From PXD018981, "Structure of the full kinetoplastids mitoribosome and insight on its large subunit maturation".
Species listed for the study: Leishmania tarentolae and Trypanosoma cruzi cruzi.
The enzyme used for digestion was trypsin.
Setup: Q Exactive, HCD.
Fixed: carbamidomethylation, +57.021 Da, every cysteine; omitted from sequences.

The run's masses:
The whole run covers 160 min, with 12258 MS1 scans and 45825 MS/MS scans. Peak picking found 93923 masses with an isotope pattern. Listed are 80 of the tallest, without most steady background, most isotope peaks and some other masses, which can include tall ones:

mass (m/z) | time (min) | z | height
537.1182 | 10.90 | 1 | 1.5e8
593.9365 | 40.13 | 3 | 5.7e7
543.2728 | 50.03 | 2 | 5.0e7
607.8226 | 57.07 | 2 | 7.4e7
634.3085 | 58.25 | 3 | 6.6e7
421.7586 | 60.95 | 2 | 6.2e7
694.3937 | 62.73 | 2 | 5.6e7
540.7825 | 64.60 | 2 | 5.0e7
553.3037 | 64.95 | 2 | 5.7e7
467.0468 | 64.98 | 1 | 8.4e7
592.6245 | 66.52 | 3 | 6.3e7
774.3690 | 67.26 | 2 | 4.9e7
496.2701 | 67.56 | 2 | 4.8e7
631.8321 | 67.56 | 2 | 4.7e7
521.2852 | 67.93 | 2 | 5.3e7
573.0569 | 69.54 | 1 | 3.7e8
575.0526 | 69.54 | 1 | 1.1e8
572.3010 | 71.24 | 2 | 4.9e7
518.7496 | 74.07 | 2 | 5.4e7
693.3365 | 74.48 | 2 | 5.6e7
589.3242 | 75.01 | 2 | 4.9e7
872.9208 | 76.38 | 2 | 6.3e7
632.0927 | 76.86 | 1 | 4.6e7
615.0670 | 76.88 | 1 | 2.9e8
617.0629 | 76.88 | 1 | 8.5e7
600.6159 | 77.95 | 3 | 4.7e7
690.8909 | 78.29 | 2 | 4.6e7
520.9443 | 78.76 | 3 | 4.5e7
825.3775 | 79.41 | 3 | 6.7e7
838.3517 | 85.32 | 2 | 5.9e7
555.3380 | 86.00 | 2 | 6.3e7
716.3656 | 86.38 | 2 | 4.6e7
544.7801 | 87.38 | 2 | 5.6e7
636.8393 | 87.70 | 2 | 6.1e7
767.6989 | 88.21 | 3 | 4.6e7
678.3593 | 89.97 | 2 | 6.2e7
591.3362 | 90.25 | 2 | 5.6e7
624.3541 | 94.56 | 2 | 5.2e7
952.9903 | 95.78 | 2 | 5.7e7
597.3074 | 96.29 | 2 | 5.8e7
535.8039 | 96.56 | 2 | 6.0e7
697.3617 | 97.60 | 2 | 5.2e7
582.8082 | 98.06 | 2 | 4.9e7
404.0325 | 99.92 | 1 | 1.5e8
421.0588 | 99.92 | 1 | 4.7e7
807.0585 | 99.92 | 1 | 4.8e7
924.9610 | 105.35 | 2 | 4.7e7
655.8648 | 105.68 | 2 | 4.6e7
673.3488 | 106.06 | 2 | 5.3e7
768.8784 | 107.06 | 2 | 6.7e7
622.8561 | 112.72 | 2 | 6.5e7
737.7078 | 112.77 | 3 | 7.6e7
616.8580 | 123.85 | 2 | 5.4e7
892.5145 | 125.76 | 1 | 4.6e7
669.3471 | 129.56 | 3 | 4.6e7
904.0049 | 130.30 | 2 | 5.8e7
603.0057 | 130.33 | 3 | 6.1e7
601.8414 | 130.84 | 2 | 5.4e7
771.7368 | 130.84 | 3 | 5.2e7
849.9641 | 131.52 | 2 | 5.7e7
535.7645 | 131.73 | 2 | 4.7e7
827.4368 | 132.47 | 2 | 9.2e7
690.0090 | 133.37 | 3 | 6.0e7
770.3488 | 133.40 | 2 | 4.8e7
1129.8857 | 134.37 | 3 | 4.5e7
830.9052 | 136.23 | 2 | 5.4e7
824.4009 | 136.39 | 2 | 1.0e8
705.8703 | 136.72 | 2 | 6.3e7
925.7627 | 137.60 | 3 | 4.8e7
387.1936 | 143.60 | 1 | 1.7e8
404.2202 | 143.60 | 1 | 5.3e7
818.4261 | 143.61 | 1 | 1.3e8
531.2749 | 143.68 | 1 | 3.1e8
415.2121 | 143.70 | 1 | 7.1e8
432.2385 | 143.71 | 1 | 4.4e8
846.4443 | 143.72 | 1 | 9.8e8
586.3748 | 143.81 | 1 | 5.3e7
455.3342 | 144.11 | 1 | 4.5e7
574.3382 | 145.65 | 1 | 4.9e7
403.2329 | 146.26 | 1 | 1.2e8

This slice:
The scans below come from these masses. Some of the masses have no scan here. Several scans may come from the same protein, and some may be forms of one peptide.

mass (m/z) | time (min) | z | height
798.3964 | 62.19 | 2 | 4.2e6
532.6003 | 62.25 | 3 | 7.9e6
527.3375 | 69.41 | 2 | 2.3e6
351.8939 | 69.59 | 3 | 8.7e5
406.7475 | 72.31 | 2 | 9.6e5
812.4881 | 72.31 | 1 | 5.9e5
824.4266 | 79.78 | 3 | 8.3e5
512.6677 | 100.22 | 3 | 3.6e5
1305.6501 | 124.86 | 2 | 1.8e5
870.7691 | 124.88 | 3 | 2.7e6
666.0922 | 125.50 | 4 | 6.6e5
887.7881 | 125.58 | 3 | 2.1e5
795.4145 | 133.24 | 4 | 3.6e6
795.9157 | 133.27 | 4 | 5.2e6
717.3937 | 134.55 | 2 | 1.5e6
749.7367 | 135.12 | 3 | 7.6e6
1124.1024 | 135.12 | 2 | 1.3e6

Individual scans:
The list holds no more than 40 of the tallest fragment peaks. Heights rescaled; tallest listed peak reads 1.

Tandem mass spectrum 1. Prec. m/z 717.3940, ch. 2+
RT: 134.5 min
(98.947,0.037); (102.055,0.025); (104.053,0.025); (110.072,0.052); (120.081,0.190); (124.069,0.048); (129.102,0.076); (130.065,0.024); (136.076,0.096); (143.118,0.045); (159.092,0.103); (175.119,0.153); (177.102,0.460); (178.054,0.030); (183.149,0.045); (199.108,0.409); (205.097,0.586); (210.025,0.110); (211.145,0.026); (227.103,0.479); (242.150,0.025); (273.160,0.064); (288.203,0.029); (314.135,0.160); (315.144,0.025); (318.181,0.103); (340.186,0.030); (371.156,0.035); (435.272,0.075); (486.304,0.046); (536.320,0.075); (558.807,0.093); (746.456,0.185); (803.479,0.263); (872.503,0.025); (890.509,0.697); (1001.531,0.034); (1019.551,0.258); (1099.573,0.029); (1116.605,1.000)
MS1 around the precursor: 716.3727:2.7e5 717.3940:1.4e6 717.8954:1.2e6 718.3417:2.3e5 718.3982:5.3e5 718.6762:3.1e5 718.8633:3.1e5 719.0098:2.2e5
Top candidate: GFLPESGPLTFIR
Conf.: 0.99
From: Methylcrotonoyl-coa carboxylase biotinylated subunitprotein-like protein (LtaPh_3136200, A0A640KPA4)
Annotation: 1116.605 -> y10, 890.509 -> y8, 205.097 -> b2, 227.103 -> int PE, 177.102 -> a2, 199.108 -> int PE-CO, 803.479 -> y7, 1019.551 -> y9, 120.081 -> immonium F, 746.456 -> y6, 314.135 -> int PES, 175.119 -> y1, 318.181 -> b3, 558.807 -> y10(2+), 435.272 -> y3, 536.320 -> y4, 183.149 -> int LP-CO, 371.156 -> int PESG, 340.186 -> int LPE, 288.203 -> y2, 1099.573 -> y10-NH3, 211.145 -> int LP, 102.055 -> immonium E, 872.503 -> y8-H2O

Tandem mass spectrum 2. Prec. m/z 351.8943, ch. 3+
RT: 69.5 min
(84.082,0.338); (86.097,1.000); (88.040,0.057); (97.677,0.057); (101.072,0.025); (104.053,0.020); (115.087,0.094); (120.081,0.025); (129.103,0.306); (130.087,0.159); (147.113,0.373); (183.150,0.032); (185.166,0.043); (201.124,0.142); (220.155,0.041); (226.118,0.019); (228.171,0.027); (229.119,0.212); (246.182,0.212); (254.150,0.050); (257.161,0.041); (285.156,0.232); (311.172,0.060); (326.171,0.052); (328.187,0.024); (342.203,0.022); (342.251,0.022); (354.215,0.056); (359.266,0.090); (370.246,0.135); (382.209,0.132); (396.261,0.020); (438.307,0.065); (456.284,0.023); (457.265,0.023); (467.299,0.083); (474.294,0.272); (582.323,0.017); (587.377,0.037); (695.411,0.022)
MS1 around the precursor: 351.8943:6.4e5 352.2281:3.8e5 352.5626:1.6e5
Top candidate: IKGAPLDLVK
Conf.: 0.99
From: Methylcrotonoyl-coa carboxylase biotinylated subunitprotein-like protein (LtaPh_3136200, A0A640KPA4)
Annotation: 86.097 -> immonium L/I, 147.113 -> y1, 84.082 -> immonium K-NH3, 129.103 -> y1-H2O, 474.294 -> y4, 229.119 -> int LD, 246.182 -> y2, 130.087 -> y1-NH3, 201.124 -> int LD-CO, 370.246 -> b4, 359.266 -> y3, 467.299 -> b5, 88.040 -> immonium D, 354.215 -> int KGAP, 326.171 -> int PLD, 257.161 -> int KGA, 587.377 -> y5, 228.171 -> y2-H2O, 328.187 -> int DLV, 456.284 -> y4-H2O, 457.265 -> y4-NH3, 342.203 -> int LDL, 342.251 -> a4, 695.411 -> b7, 226.118 -> int GAP

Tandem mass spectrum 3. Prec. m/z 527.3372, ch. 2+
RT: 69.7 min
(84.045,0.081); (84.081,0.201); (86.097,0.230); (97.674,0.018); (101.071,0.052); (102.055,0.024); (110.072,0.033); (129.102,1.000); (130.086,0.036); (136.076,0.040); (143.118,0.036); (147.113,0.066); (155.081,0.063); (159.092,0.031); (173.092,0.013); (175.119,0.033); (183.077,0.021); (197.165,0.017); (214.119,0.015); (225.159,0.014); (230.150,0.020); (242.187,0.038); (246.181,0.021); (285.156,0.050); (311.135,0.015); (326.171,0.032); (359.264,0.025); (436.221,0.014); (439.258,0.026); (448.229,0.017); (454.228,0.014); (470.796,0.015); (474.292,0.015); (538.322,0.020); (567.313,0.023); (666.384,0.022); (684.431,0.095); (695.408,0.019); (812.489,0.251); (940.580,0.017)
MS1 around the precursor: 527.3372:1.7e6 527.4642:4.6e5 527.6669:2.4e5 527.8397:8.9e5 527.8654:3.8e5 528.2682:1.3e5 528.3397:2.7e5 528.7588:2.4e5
The same neutral mass as scan 2, at another charge and at about the same time. Shared peaks include that scan's b7, y1, y2, y3 and y4.
Top candidate: IKGAPLDLVK
Conf.: 0.99
From: Methylcrotonoyl-coa carboxylase biotinylated subunitprotein-like protein (LtaPh_3136200, A0A640KPA4)
Annotation: 129.102 -> y1-H2O, 812.489 -> y8, 86.097 -> immonium L/I, 84.081 -> immonium K-NH3, 684.431 -> y6, 147.113 -> y1, 242.187 -> b2, 130.086 -> y1-NH3, 326.171 -> int PLD, 439.258 -> int PLDL, 359.264 -> y3, 246.181 -> y2, 538.322 -> int PLDLV, 695.408 -> b7, 940.580 -> y9, 470.796 -> y9(2+), 474.292 -> y4, 225.159 -> b2-NH3

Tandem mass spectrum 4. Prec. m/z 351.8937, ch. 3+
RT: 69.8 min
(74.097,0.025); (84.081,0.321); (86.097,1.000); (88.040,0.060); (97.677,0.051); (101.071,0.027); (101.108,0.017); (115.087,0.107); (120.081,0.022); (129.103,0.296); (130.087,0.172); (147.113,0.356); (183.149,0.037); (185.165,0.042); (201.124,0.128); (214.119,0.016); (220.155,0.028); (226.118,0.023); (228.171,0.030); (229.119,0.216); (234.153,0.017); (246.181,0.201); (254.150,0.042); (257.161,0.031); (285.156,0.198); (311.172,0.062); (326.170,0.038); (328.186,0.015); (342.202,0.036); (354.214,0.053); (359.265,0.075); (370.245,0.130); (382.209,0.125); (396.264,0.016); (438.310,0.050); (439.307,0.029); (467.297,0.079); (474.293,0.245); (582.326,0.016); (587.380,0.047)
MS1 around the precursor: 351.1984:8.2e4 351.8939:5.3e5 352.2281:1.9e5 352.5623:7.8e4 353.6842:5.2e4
Same neutral mass as scan 3, at another charge and at about the same time. Shared peaks include that scan's y1, y2, y3 and y4.
Top candidate: IKGAPLDLVK
Conf.: 0.99
From: Methylcrotonoyl-coa carboxylase biotinylated subunitprotein-like protein (LtaPh_3136200, A0A640KPA4)
Annotation: 86.097 -> immonium L/I, 147.113 -> y1, 84.081 -> immonium K-NH3, 129.103 -> y1-H2O, 474.293 -> y4, 229.119 -> int LD, 246.181 -> y2, 130.087 -> y1-NH3, 370.245 -> b4, 201.124 -> int LD-CO, 467.297 -> b5, 359.265 -> y3, 88.040 -> immonium D, 354.214 -> int KGAP, 587.380 -> y5, 326.170 -> int PLD, 342.202 -> int LDL, 257.161 -> int KGA, 228.171 -> y2-H2O, 439.307 -> a5, 226.118 -> int GAP, 101.108 -> immonium K, 234.153 -> b5(2+), 328.186 -> int DLV

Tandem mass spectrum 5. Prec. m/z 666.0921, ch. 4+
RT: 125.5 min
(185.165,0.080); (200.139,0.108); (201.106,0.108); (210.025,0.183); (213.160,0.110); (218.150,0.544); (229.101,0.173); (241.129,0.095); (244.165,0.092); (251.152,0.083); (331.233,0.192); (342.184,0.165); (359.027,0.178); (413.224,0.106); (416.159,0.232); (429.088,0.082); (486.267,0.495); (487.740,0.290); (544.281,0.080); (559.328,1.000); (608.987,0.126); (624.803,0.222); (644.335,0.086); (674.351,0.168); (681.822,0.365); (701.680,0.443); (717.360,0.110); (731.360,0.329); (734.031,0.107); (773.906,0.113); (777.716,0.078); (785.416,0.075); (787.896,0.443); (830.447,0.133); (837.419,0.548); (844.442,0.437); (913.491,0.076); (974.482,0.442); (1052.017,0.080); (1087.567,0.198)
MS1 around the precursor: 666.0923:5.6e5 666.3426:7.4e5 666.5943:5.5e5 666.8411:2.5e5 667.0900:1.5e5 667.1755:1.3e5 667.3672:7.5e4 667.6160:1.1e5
Top candidate: TRLDTGFREGDNVLIHYDPMLAK
Conf.: 0.99
From: Methylcrotonoyl-coa carboxylase biotinylated subunitprotein-like protein (LtaPh_3136200, A0A640KPA4)
Annotation: 559.328 -> y5, 837.419 -> y7, 218.150 -> y2, 486.267 -> b4, 787.896 -> b14(2+), 701.680 -> b18(3+), 974.482 -> y8, 844.442 -> b15(2+), 681.822 -> b12(2+), 731.360 -> b13(2+), 487.740 -> y8(2+), 416.159 -> int HYD, 624.803 -> b11(2+), 1087.567 -> y9, 331.233 -> y3, 229.101 -> int PM, 674.351 -> y6, 342.184 -> int PML, 608.987 -> b16(3+), 213.160 -> int VL, 201.106 -> int PM-CO, 200.139 -> y2-H2O, 734.031 -> b19(3+), 413.224 -> int PMLA, 241.129 -> b2-NH3, 644.335 -> b6, 251.152 -> int IH, 185.165 -> int VL-CO, 544.281 -> y9(2+), 1052.017 -> b18(2+), 777.716 -> b20(3+)

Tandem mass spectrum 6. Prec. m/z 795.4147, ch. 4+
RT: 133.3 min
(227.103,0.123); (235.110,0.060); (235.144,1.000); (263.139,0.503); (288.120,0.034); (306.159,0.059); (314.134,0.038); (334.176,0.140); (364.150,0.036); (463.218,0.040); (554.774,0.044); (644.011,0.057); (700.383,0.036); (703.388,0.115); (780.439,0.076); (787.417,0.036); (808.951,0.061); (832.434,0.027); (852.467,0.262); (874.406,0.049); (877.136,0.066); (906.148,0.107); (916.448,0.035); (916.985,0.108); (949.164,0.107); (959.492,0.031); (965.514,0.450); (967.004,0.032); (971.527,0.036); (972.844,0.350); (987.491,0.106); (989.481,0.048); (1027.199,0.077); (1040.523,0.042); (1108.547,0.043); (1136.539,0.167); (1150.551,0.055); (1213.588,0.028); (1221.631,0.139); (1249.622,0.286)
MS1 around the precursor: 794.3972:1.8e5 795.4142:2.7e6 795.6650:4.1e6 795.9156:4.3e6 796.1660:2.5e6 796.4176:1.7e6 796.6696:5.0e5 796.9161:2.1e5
Top candidate: VYAESPERGFLPESGPLTFIREPFQGVR
Conf.: 0.99
From: Methylcrotonoyl-coa carboxylase biotinylated subunitprotein-like protein (LtaPh_3136200, A0A640KPA4)
Annotation: 235.144 -> a2, 263.139 -> b2, 965.514 -> y17(2+), 972.844 -> y26(3+), 1249.622 -> b11, 852.467 -> y15(2+), 1136.539 -> b10, 334.176 -> b3, 1221.631 -> a11, 227.103 -> int PE, 703.388 -> y6, 916.985 -> y16(2+), 949.164 -> y25(3+), 906.148 -> y24(3+), 1027.199 -> y27(3+), 780.439 -> y13(2+), 877.136 -> y23(3+), 808.951 -> y14(2+), 235.110 -> int YA, 644.011 -> y17(3+), 989.481 -> b9, 1108.547 -> a10, 463.218 -> b4, 314.134 -> int ESP, 700.383 -> int PERGFL, 364.150 -> int YAE, 288.120 -> int AES, 832.434 -> y7

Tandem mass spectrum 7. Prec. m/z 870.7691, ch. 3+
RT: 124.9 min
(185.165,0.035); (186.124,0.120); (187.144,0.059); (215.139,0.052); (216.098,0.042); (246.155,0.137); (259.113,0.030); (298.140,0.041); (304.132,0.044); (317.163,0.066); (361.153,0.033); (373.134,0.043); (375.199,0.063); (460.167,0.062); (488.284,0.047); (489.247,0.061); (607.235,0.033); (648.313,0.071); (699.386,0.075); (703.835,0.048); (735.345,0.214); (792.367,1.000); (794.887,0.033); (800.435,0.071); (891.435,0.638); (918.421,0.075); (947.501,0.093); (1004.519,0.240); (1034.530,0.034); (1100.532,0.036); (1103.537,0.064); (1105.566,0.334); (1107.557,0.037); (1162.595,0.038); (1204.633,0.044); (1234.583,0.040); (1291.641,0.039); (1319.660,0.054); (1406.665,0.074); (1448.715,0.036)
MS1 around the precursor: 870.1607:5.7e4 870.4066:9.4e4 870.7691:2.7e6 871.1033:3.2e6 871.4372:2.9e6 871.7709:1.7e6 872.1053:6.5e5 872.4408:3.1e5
Top candidate: TAMGKPLTFSQEDVTLVGSCIEAR
Conf.: 0.99
From: Methylcrotonoyl-coa carboxylase biotinylated subunitprotein-like protein (LtaPh_3136200, A0A640KPA4)
Annotation: 792.367 -> y7, 891.435 -> y8, 1105.566 -> y10, 1004.519 -> y9, 735.345 -> y6, 246.155 -> y2, 186.124 -> int GK, 947.501 -> b9, 699.386 -> b7, 1406.665 -> b13, 648.313 -> y5, 800.435 -> b8, 317.163 -> int MGK, 375.199 -> y3, 460.167 -> int SQED, 489.247 -> b5, 187.144 -> int LT-CO, 1319.660 -> y12, 215.139 -> int LT, 703.835 -> b13(2+), 488.284 -> y4, 304.132 -> b3, 1204.633 -> y11, 373.134 -> int QED, 216.098 -> int SQ, 1291.641 -> b12, 1162.595 -> b11, 1448.715 -> y13, 1034.530 -> b10, 794.887 -> b15-H2O(2+), 361.153 -> b4

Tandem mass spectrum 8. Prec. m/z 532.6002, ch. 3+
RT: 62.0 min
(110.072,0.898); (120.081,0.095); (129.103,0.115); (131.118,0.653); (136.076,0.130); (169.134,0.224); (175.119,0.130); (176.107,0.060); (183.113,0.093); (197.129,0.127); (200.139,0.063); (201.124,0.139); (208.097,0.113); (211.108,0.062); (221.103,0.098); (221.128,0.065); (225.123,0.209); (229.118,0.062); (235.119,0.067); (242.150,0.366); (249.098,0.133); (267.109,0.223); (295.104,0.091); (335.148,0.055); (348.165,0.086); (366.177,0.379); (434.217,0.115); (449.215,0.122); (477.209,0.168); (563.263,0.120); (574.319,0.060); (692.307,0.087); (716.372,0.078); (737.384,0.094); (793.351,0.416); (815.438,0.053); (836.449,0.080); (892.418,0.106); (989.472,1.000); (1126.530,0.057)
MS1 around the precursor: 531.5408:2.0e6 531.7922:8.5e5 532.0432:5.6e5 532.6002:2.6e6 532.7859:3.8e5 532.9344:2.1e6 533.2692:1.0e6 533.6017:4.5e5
Top candidate: LQVEHPVTEEVCR
Conf.: 0.99
From: Methylcrotonoyl-coa carboxylase biotinylated subunitprotein-like protein (LtaPh_3136200, A0A640KPA4)
Annotation: 989.472 -> y8, 110.072 -> immonium H, 793.351 -> y6, 366.177 -> int VEH, 242.150 -> b2, 169.134 -> int PV-CO, 267.109 -> int EH, 225.123 -> b2-NH3, 201.124 -> int VT, 249.098 -> int EH-H2O, 175.119 -> y1, 197.129 -> int PV, 563.263 -> y4, 434.217 -> y3, 892.418 -> y7, 183.113 -> int VT-H2O, 692.307 -> y5, 348.165 -> int VEH-H2O, 235.119 -> int HP, 229.118 -> int VE, 211.108 -> int VE-H2O, 1126.530 -> y9, 335.148 -> y2

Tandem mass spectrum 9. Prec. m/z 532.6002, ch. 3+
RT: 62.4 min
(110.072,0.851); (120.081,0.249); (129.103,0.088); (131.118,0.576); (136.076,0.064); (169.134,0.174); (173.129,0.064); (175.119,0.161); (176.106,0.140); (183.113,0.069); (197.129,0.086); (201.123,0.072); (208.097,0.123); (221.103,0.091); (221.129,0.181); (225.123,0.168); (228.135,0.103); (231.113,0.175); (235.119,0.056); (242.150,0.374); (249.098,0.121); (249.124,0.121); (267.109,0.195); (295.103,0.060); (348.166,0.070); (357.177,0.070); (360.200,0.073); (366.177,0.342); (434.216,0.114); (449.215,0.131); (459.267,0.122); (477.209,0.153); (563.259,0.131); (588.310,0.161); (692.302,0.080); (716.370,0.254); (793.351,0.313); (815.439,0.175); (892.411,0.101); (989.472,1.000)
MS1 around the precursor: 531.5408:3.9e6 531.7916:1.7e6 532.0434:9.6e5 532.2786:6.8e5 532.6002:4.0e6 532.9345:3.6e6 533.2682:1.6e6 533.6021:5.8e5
The same precursor as scan 8 and at about the same time. Shared peaks include that scan's b2, y1, y3, y4, y5, y6, y7 and y8.
Top candidate: LQVEHPVTEEVCR
Conf.: 0.99
From: Methylcrotonoyl-coa carboxylase biotinylated subunitprotein-like protein (LtaPh_3136200, A0A640KPA4)
Annotation: 989.472 -> y8, 110.072 -> immonium H, 242.150 -> b2, 366.177 -> int VEH, 793.351 -> y6, 267.109 -> int EH, 169.134 -> int PV-CO, 225.123 -> b2-NH3, 175.119 -> y1, 563.259 -> y4, 249.098 -> int EH-H2O, 434.216 -> y3, 228.135 -> int QV, 892.411 -> y7, 197.129 -> int PV, 692.302 -> y5, 201.123 -> int VT, 348.166 -> int VEH-H2O, 357.177 -> int QVE, 183.113 -> int VT-H2O, 173.129 -> int VT-CO, 235.119 -> int HP

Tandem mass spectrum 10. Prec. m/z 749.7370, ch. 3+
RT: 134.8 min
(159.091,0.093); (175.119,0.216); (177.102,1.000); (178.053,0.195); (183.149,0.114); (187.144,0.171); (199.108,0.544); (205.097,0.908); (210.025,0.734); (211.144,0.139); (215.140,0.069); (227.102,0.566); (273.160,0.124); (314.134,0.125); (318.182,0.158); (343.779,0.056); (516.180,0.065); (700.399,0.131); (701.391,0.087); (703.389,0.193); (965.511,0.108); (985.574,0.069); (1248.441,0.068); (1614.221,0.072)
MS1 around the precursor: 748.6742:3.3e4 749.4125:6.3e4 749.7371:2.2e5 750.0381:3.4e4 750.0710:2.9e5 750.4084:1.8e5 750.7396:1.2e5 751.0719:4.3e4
Relative to scan 1, this peptide measures about 813.42 Da heavier. Recurring here: that scan's b2, b3 and y1. Shifted by that mass, divided by the ion's charge: scan 1's y10(2+) to 965.511 (y17(2+) here).
Top candidate: GFLPESGPLTFIREPFQGVR
Conf.: 0.60
From: Methylcrotonoyl-coa carboxylase biotinylated subunitprotein-like protein (LtaPh_3136200, A0A640KPA4), if the peptide is right
Annotation: 177.102 -> a2, 205.097 -> b2, 227.102 -> int PE, 199.108 -> int PE-CO, 175.119 -> y1, 703.389 -> y6, 187.144 -> int LT-CO, 318.182 -> b3, 211.144 -> int LP, 314.134 -> int PES, 183.149 -> int LP-CO, 965.511 -> y17(2+), 215.140 -> int LT

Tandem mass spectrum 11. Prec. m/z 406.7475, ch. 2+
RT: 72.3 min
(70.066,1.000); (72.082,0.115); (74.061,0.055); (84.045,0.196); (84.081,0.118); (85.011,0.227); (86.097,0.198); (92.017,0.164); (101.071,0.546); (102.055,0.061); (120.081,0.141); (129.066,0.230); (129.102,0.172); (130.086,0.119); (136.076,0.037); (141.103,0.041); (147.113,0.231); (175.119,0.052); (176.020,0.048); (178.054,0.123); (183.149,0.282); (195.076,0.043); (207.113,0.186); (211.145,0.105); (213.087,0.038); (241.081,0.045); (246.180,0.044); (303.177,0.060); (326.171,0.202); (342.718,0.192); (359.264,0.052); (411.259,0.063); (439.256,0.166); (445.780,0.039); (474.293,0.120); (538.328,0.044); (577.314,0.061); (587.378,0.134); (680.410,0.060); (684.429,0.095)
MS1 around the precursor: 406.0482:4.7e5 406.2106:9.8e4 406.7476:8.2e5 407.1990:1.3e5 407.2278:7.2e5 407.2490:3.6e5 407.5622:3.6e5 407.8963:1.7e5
Against scan 4, the neutral mass is about 241.18 Da lighter. The peaks in common include that scan's y1, y2, y3, y4 and y5. Shifted by that mass: that scan's b4 to 129.066 (b2 here).
Top candidate: GAPLDLVK
Conf.: 0.99
From: Methylcrotonoyl-coa carboxylase biotinylated subunitprotein-like protein (LtaPh_3136200, A0A640KPA4)
Annotation: 70.066 -> immonium P, 101.071 -> a2, 183.149 -> int PL-CO, 147.113 -> y1, 129.066 -> b2, 326.171 -> int PLD, 86.097 -> immonium L/I, 342.718 -> y6(2+), 129.102 -> y1-H2O, 439.256 -> int PLDL, 587.378 -> y5, 474.293 -> y4, 130.086 -> y1-NH3, 84.081 -> immonium K-NH3, 72.082 -> immonium V, 211.145 -> int PL, 684.429 -> y6, 359.264 -> y3, 246.180 -> y2, 538.328 -> int PLDLV

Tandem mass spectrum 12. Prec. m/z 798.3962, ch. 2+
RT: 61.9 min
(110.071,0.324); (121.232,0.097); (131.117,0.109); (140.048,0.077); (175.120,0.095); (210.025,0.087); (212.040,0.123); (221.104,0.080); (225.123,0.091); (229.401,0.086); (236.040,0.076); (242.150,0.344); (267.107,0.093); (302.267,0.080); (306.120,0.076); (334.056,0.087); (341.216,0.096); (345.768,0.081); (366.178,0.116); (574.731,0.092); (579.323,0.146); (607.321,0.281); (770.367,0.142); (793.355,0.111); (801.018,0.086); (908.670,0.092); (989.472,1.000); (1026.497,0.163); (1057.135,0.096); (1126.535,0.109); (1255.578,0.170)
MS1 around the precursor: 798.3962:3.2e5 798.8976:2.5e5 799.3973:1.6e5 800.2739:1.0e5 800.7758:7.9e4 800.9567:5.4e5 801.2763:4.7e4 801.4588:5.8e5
Same neutral mass as scan 8, in a different charge state and at about the same time. Shared peaks include that scan's b2, y1, y6, y8 and y9.
Top candidate: LQVEHPVTEEVCR
Conf.: 0.99
From: Methylcrotonoyl-coa carboxylase biotinylated subunitprotein-like protein (LtaPh_3136200, A0A640KPA4)
Annotation: 989.472 -> y8, 242.150 -> b2, 110.071 -> immonium H, 607.321 -> b5, 1255.578 -> y10, 579.323 -> a5, 366.178 -> int VEH, 793.355 -> y6, 1126.535 -> y9, 341.216 -> b3, 175.120 -> y1, 267.107 -> int EH, 225.123 -> b2-NH3

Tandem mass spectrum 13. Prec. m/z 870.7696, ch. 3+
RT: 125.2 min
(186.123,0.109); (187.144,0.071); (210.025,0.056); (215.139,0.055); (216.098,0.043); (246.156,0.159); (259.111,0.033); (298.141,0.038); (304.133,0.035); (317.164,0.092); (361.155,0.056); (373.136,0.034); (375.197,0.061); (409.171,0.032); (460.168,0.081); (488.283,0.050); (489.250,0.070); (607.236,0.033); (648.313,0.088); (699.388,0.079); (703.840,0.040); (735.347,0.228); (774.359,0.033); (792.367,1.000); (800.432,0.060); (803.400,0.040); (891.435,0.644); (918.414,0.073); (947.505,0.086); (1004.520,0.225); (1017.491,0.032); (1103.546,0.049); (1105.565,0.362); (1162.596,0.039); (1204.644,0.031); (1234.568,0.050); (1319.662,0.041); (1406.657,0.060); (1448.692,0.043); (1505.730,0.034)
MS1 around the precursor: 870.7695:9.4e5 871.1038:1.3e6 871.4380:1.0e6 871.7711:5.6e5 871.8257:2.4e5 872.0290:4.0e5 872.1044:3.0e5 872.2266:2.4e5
The same precursor as scan 7 and at about the same time. Shared peaks include that scan's y6, y7, y8, y9, y10, y11, y12 and y13.
Top candidate: TAMGKPLTFSQEDVTLVGSCIEAR
Conf.: 0.99
From: Methylcrotonoyl-coa carboxylase biotinylated subunitprotein-like protein (LtaPh_3136200, A0A640KPA4)
Annotation: 792.367 -> y7, 891.435 -> y8, 1105.565 -> y10, 735.347 -> y6, 1004.520 -> y9, 246.156 -> y2, 186.123 -> int GK, 317.164 -> int MGK, 648.313 -> y5, 947.505 -> b9, 460.168 -> int SQED, 699.388 -> b7, 187.144 -> int LT-CO, 489.250 -> b5, 375.197 -> y3, 1406.657 -> b13, 800.432 -> b8, 361.155 -> b4, 215.139 -> int LT, 488.283 -> y4, 1448.692 -> y13, 216.098 -> int SQ, 1319.662 -> y12, 703.840 -> b13(2+), 1162.596 -> b11, 304.133 -> b3, 1505.730 -> b14, 373.136 -> int QED, 774.359 -> y7-H2O, 1204.644 -> y11

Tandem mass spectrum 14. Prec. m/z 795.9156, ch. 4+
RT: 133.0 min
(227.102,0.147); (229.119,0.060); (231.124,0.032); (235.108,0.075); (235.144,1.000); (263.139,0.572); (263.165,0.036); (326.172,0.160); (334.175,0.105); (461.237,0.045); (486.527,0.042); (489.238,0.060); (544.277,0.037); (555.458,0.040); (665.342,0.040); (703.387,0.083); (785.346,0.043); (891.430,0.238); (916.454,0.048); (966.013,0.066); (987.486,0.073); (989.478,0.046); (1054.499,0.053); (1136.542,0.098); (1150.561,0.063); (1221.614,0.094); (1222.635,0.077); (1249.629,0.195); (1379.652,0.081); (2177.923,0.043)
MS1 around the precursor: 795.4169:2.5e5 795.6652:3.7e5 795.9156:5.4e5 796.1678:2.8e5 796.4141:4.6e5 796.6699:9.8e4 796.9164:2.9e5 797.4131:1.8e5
Top candidate: VYAESPERGFLPESGPLTFIREPFQGVR picked at isotope +2
Conf.: 0.60
From: Methylcrotonoyl-coa carboxylase biotinylated subunitprotein-like protein (LtaPh_3136200, A0A640KPA4), if the peptide is right
Annotation: 235.144 -> a2, 263.139 -> b2, 1249.629 -> b11, 227.102 -> int PE, 334.175 -> b3, 1136.542 -> b10, 703.387 -> y6, 235.108 -> int YA, 989.478 -> b9

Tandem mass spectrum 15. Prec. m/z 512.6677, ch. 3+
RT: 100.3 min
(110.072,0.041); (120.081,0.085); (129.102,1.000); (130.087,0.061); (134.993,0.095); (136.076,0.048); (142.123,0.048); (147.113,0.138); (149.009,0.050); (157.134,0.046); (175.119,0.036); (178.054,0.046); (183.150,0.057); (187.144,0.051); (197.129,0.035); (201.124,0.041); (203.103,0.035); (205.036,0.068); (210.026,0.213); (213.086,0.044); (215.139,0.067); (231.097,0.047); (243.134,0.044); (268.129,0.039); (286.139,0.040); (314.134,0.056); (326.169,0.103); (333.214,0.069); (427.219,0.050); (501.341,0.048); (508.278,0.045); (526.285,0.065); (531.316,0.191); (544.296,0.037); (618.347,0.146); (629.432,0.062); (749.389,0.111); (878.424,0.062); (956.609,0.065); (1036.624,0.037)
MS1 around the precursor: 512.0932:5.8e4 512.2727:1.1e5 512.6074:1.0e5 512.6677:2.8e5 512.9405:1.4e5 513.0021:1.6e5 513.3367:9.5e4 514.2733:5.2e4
Top candidate: IKGAPLDLVKLQIK
Conf.: 0.90
From: Methylcrotonoyl-coa carboxylase biotinylated subunitprotein-like protein (LtaPh_3136200, A0A640KPA4)
Annotation: 129.102 -> y1-H2O, 147.113 -> y1, 956.609 -> y8, 629.432 -> y5, 130.087 -> y1-NH3, 501.341 -> y4
Further peaks fit a co-eluting peptide: LTETVLEMSPTSVK/3 at m/z 512.27, with 215.139 -> b2, 333.214 -> y3, 531.316 -> y5, 544.296 -> b5, 618.347 -> y6, 749.389 -> y7, 878.424 -> y8

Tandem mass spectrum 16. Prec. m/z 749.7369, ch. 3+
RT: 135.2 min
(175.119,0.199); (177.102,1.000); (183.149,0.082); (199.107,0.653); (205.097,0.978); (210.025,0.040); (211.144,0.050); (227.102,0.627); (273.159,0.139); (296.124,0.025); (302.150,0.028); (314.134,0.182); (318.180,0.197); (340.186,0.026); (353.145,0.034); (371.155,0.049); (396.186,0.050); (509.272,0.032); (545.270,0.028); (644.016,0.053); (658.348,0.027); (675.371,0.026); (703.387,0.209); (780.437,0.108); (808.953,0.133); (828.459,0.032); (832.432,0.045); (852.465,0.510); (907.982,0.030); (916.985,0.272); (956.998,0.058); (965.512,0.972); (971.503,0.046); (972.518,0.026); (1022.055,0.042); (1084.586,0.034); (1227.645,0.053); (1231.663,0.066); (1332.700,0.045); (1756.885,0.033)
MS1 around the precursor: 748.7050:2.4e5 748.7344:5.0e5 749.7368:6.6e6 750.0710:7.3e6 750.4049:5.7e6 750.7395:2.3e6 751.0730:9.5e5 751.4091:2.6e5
Against scan 1, the neutral mass is about 813.42 Da heavier. Recurring here: that scan's b2, b3 and y1. Shifted by that mass, divided by the ion's charge: that scan's y10(2+) to 965.512 (y17(2+) here).
Top candidate: GFLPESGPLTFIREPFQGVR
Conf.: 0.99
From: Methylcrotonoyl-coa carboxylase biotinylated subunitprotein-like protein (LtaPh_3136200, A0A640KPA4)
Annotation: 177.102 -> a2, 205.097 -> b2, 965.512 -> y17(2+), 199.107 -> int PE-CO, 227.102 -> int PE, 852.465 -> y15(2+), 916.985 -> y16(2+), 703.387 -> y6, 175.119 -> y1, 318.180 -> b3, 314.134 -> int PES, 808.953 -> y14(2+), 780.437 -> y13(2+), 183.149 -> int LP-CO, 1231.663 -> y10-NH3, 956.998 -> y17-NH3(2+), 211.144 -> int LP, 371.155 -> int PESG, 971.503 -> y8-NH3, 1332.700 -> y11-NH3, 832.432 -> y7, 1022.055 -> y18(2+), 1084.586 -> y9-NH3, 907.982 -> y16-H2O(2+), 340.186 -> int LPE, 675.371 -> y11(2+), 296.124 -> int PES-H2O

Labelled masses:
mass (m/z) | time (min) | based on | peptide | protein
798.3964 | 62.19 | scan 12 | LQVEHPVTEEVCR | Methylcrotonoyl-coa carboxylase biotinylated subunitprotein-like protein (A0A640KPA4)
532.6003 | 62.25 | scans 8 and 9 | LQVEHPVTEEVCR | Methylcrotonoyl-coa carboxylase biotinylated subunitprotein-like protein (A0A640KPA4)
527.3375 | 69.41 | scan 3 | IKGAPLDLVK | Methylcrotonoyl-coa carboxylase biotinylated subunitprotein-like protein (A0A640KPA4)
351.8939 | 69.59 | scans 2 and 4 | IKGAPLDLVK | Methylcrotonoyl-coa carboxylase biotinylated subunitprotein-like protein (A0A640KPA4)
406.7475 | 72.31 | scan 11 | GAPLDLVK | Methylcrotonoyl-coa carboxylase biotinylated subunitprotein-like protein (A0A640KPA4)
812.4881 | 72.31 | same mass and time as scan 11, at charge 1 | GAPLDLVK | Methylcrotonoyl-coa carboxylase biotinylated subunitprotein-like protein (A0A640KPA4)
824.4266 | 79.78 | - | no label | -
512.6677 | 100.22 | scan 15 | IKGAPLDLVKLQIK | Methylcrotonoyl-coa carboxylase biotinylated subunitprotein-like protein (A0A640KPA4)
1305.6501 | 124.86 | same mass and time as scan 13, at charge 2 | TAMGKPLTFSQEDVTLVGSCIEAR | Methylcrotonoyl-coa carboxylase biotinylated subunitprotein-like protein (A0A640KPA4)
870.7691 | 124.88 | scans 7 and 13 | TAMGKPLTFSQEDVTLVGSCIEAR | Methylcrotonoyl-coa carboxylase biotinylated subunitprotein-like protein (A0A640KPA4)
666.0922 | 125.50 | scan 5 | TRLDTGFREGDNVLIHYDPMLAK | Methylcrotonoyl-coa carboxylase biotinylated subunitprotein-like protein (A0A640KPA4)
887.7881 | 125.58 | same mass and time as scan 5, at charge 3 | TRLDTGFREGDNVLIHYDPMLAK | Methylcrotonoyl-coa carboxylase biotinylated subunitprotein-like protein (A0A640KPA4)
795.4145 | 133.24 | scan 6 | VYAESPERGFLPESGPLTFIREPFQGVR | Methylcrotonoyl-coa carboxylase biotinylated subunitprotein-like protein (A0A640KPA4)
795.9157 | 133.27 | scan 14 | VYAESPERGFLPESGPLTFIREPFQGVR picked at isotope +2 (uncertain) | Methylcrotonoyl-coa carboxylase biotinylated subunitprotein-like protein (A0A640KPA4), if the peptide is right
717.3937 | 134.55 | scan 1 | GFLPESGPLTFIR | Methylcrotonoyl-coa carboxylase biotinylated subunitprotein-like protein (A0A640KPA4)
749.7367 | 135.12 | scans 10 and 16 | GFLPESGPLTFIREPFQGVR | Methylcrotonoyl-coa carboxylase biotinylated subunitprotein-like protein (A0A640KPA4)
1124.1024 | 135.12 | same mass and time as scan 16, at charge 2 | GFLPESGPLTFIREPFQGVR | Methylcrotonoyl-coa carboxylase biotinylated subunitprotein-like protein (A0A640KPA4)

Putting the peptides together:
- Scans 1, 2, 3, 4, 5, 6, 7, 8, 9, 11, 12, 13, 15 and 16: 9 peptides of Methylcrotonoyl-coa carboxylase biotinylated subunitprotein-like protein (LtaPh_3136200, A0A640KPA4). These scans cover residues 350-428 and 433-455 of its 732 residues. Scans 10 and 14 may belong here too.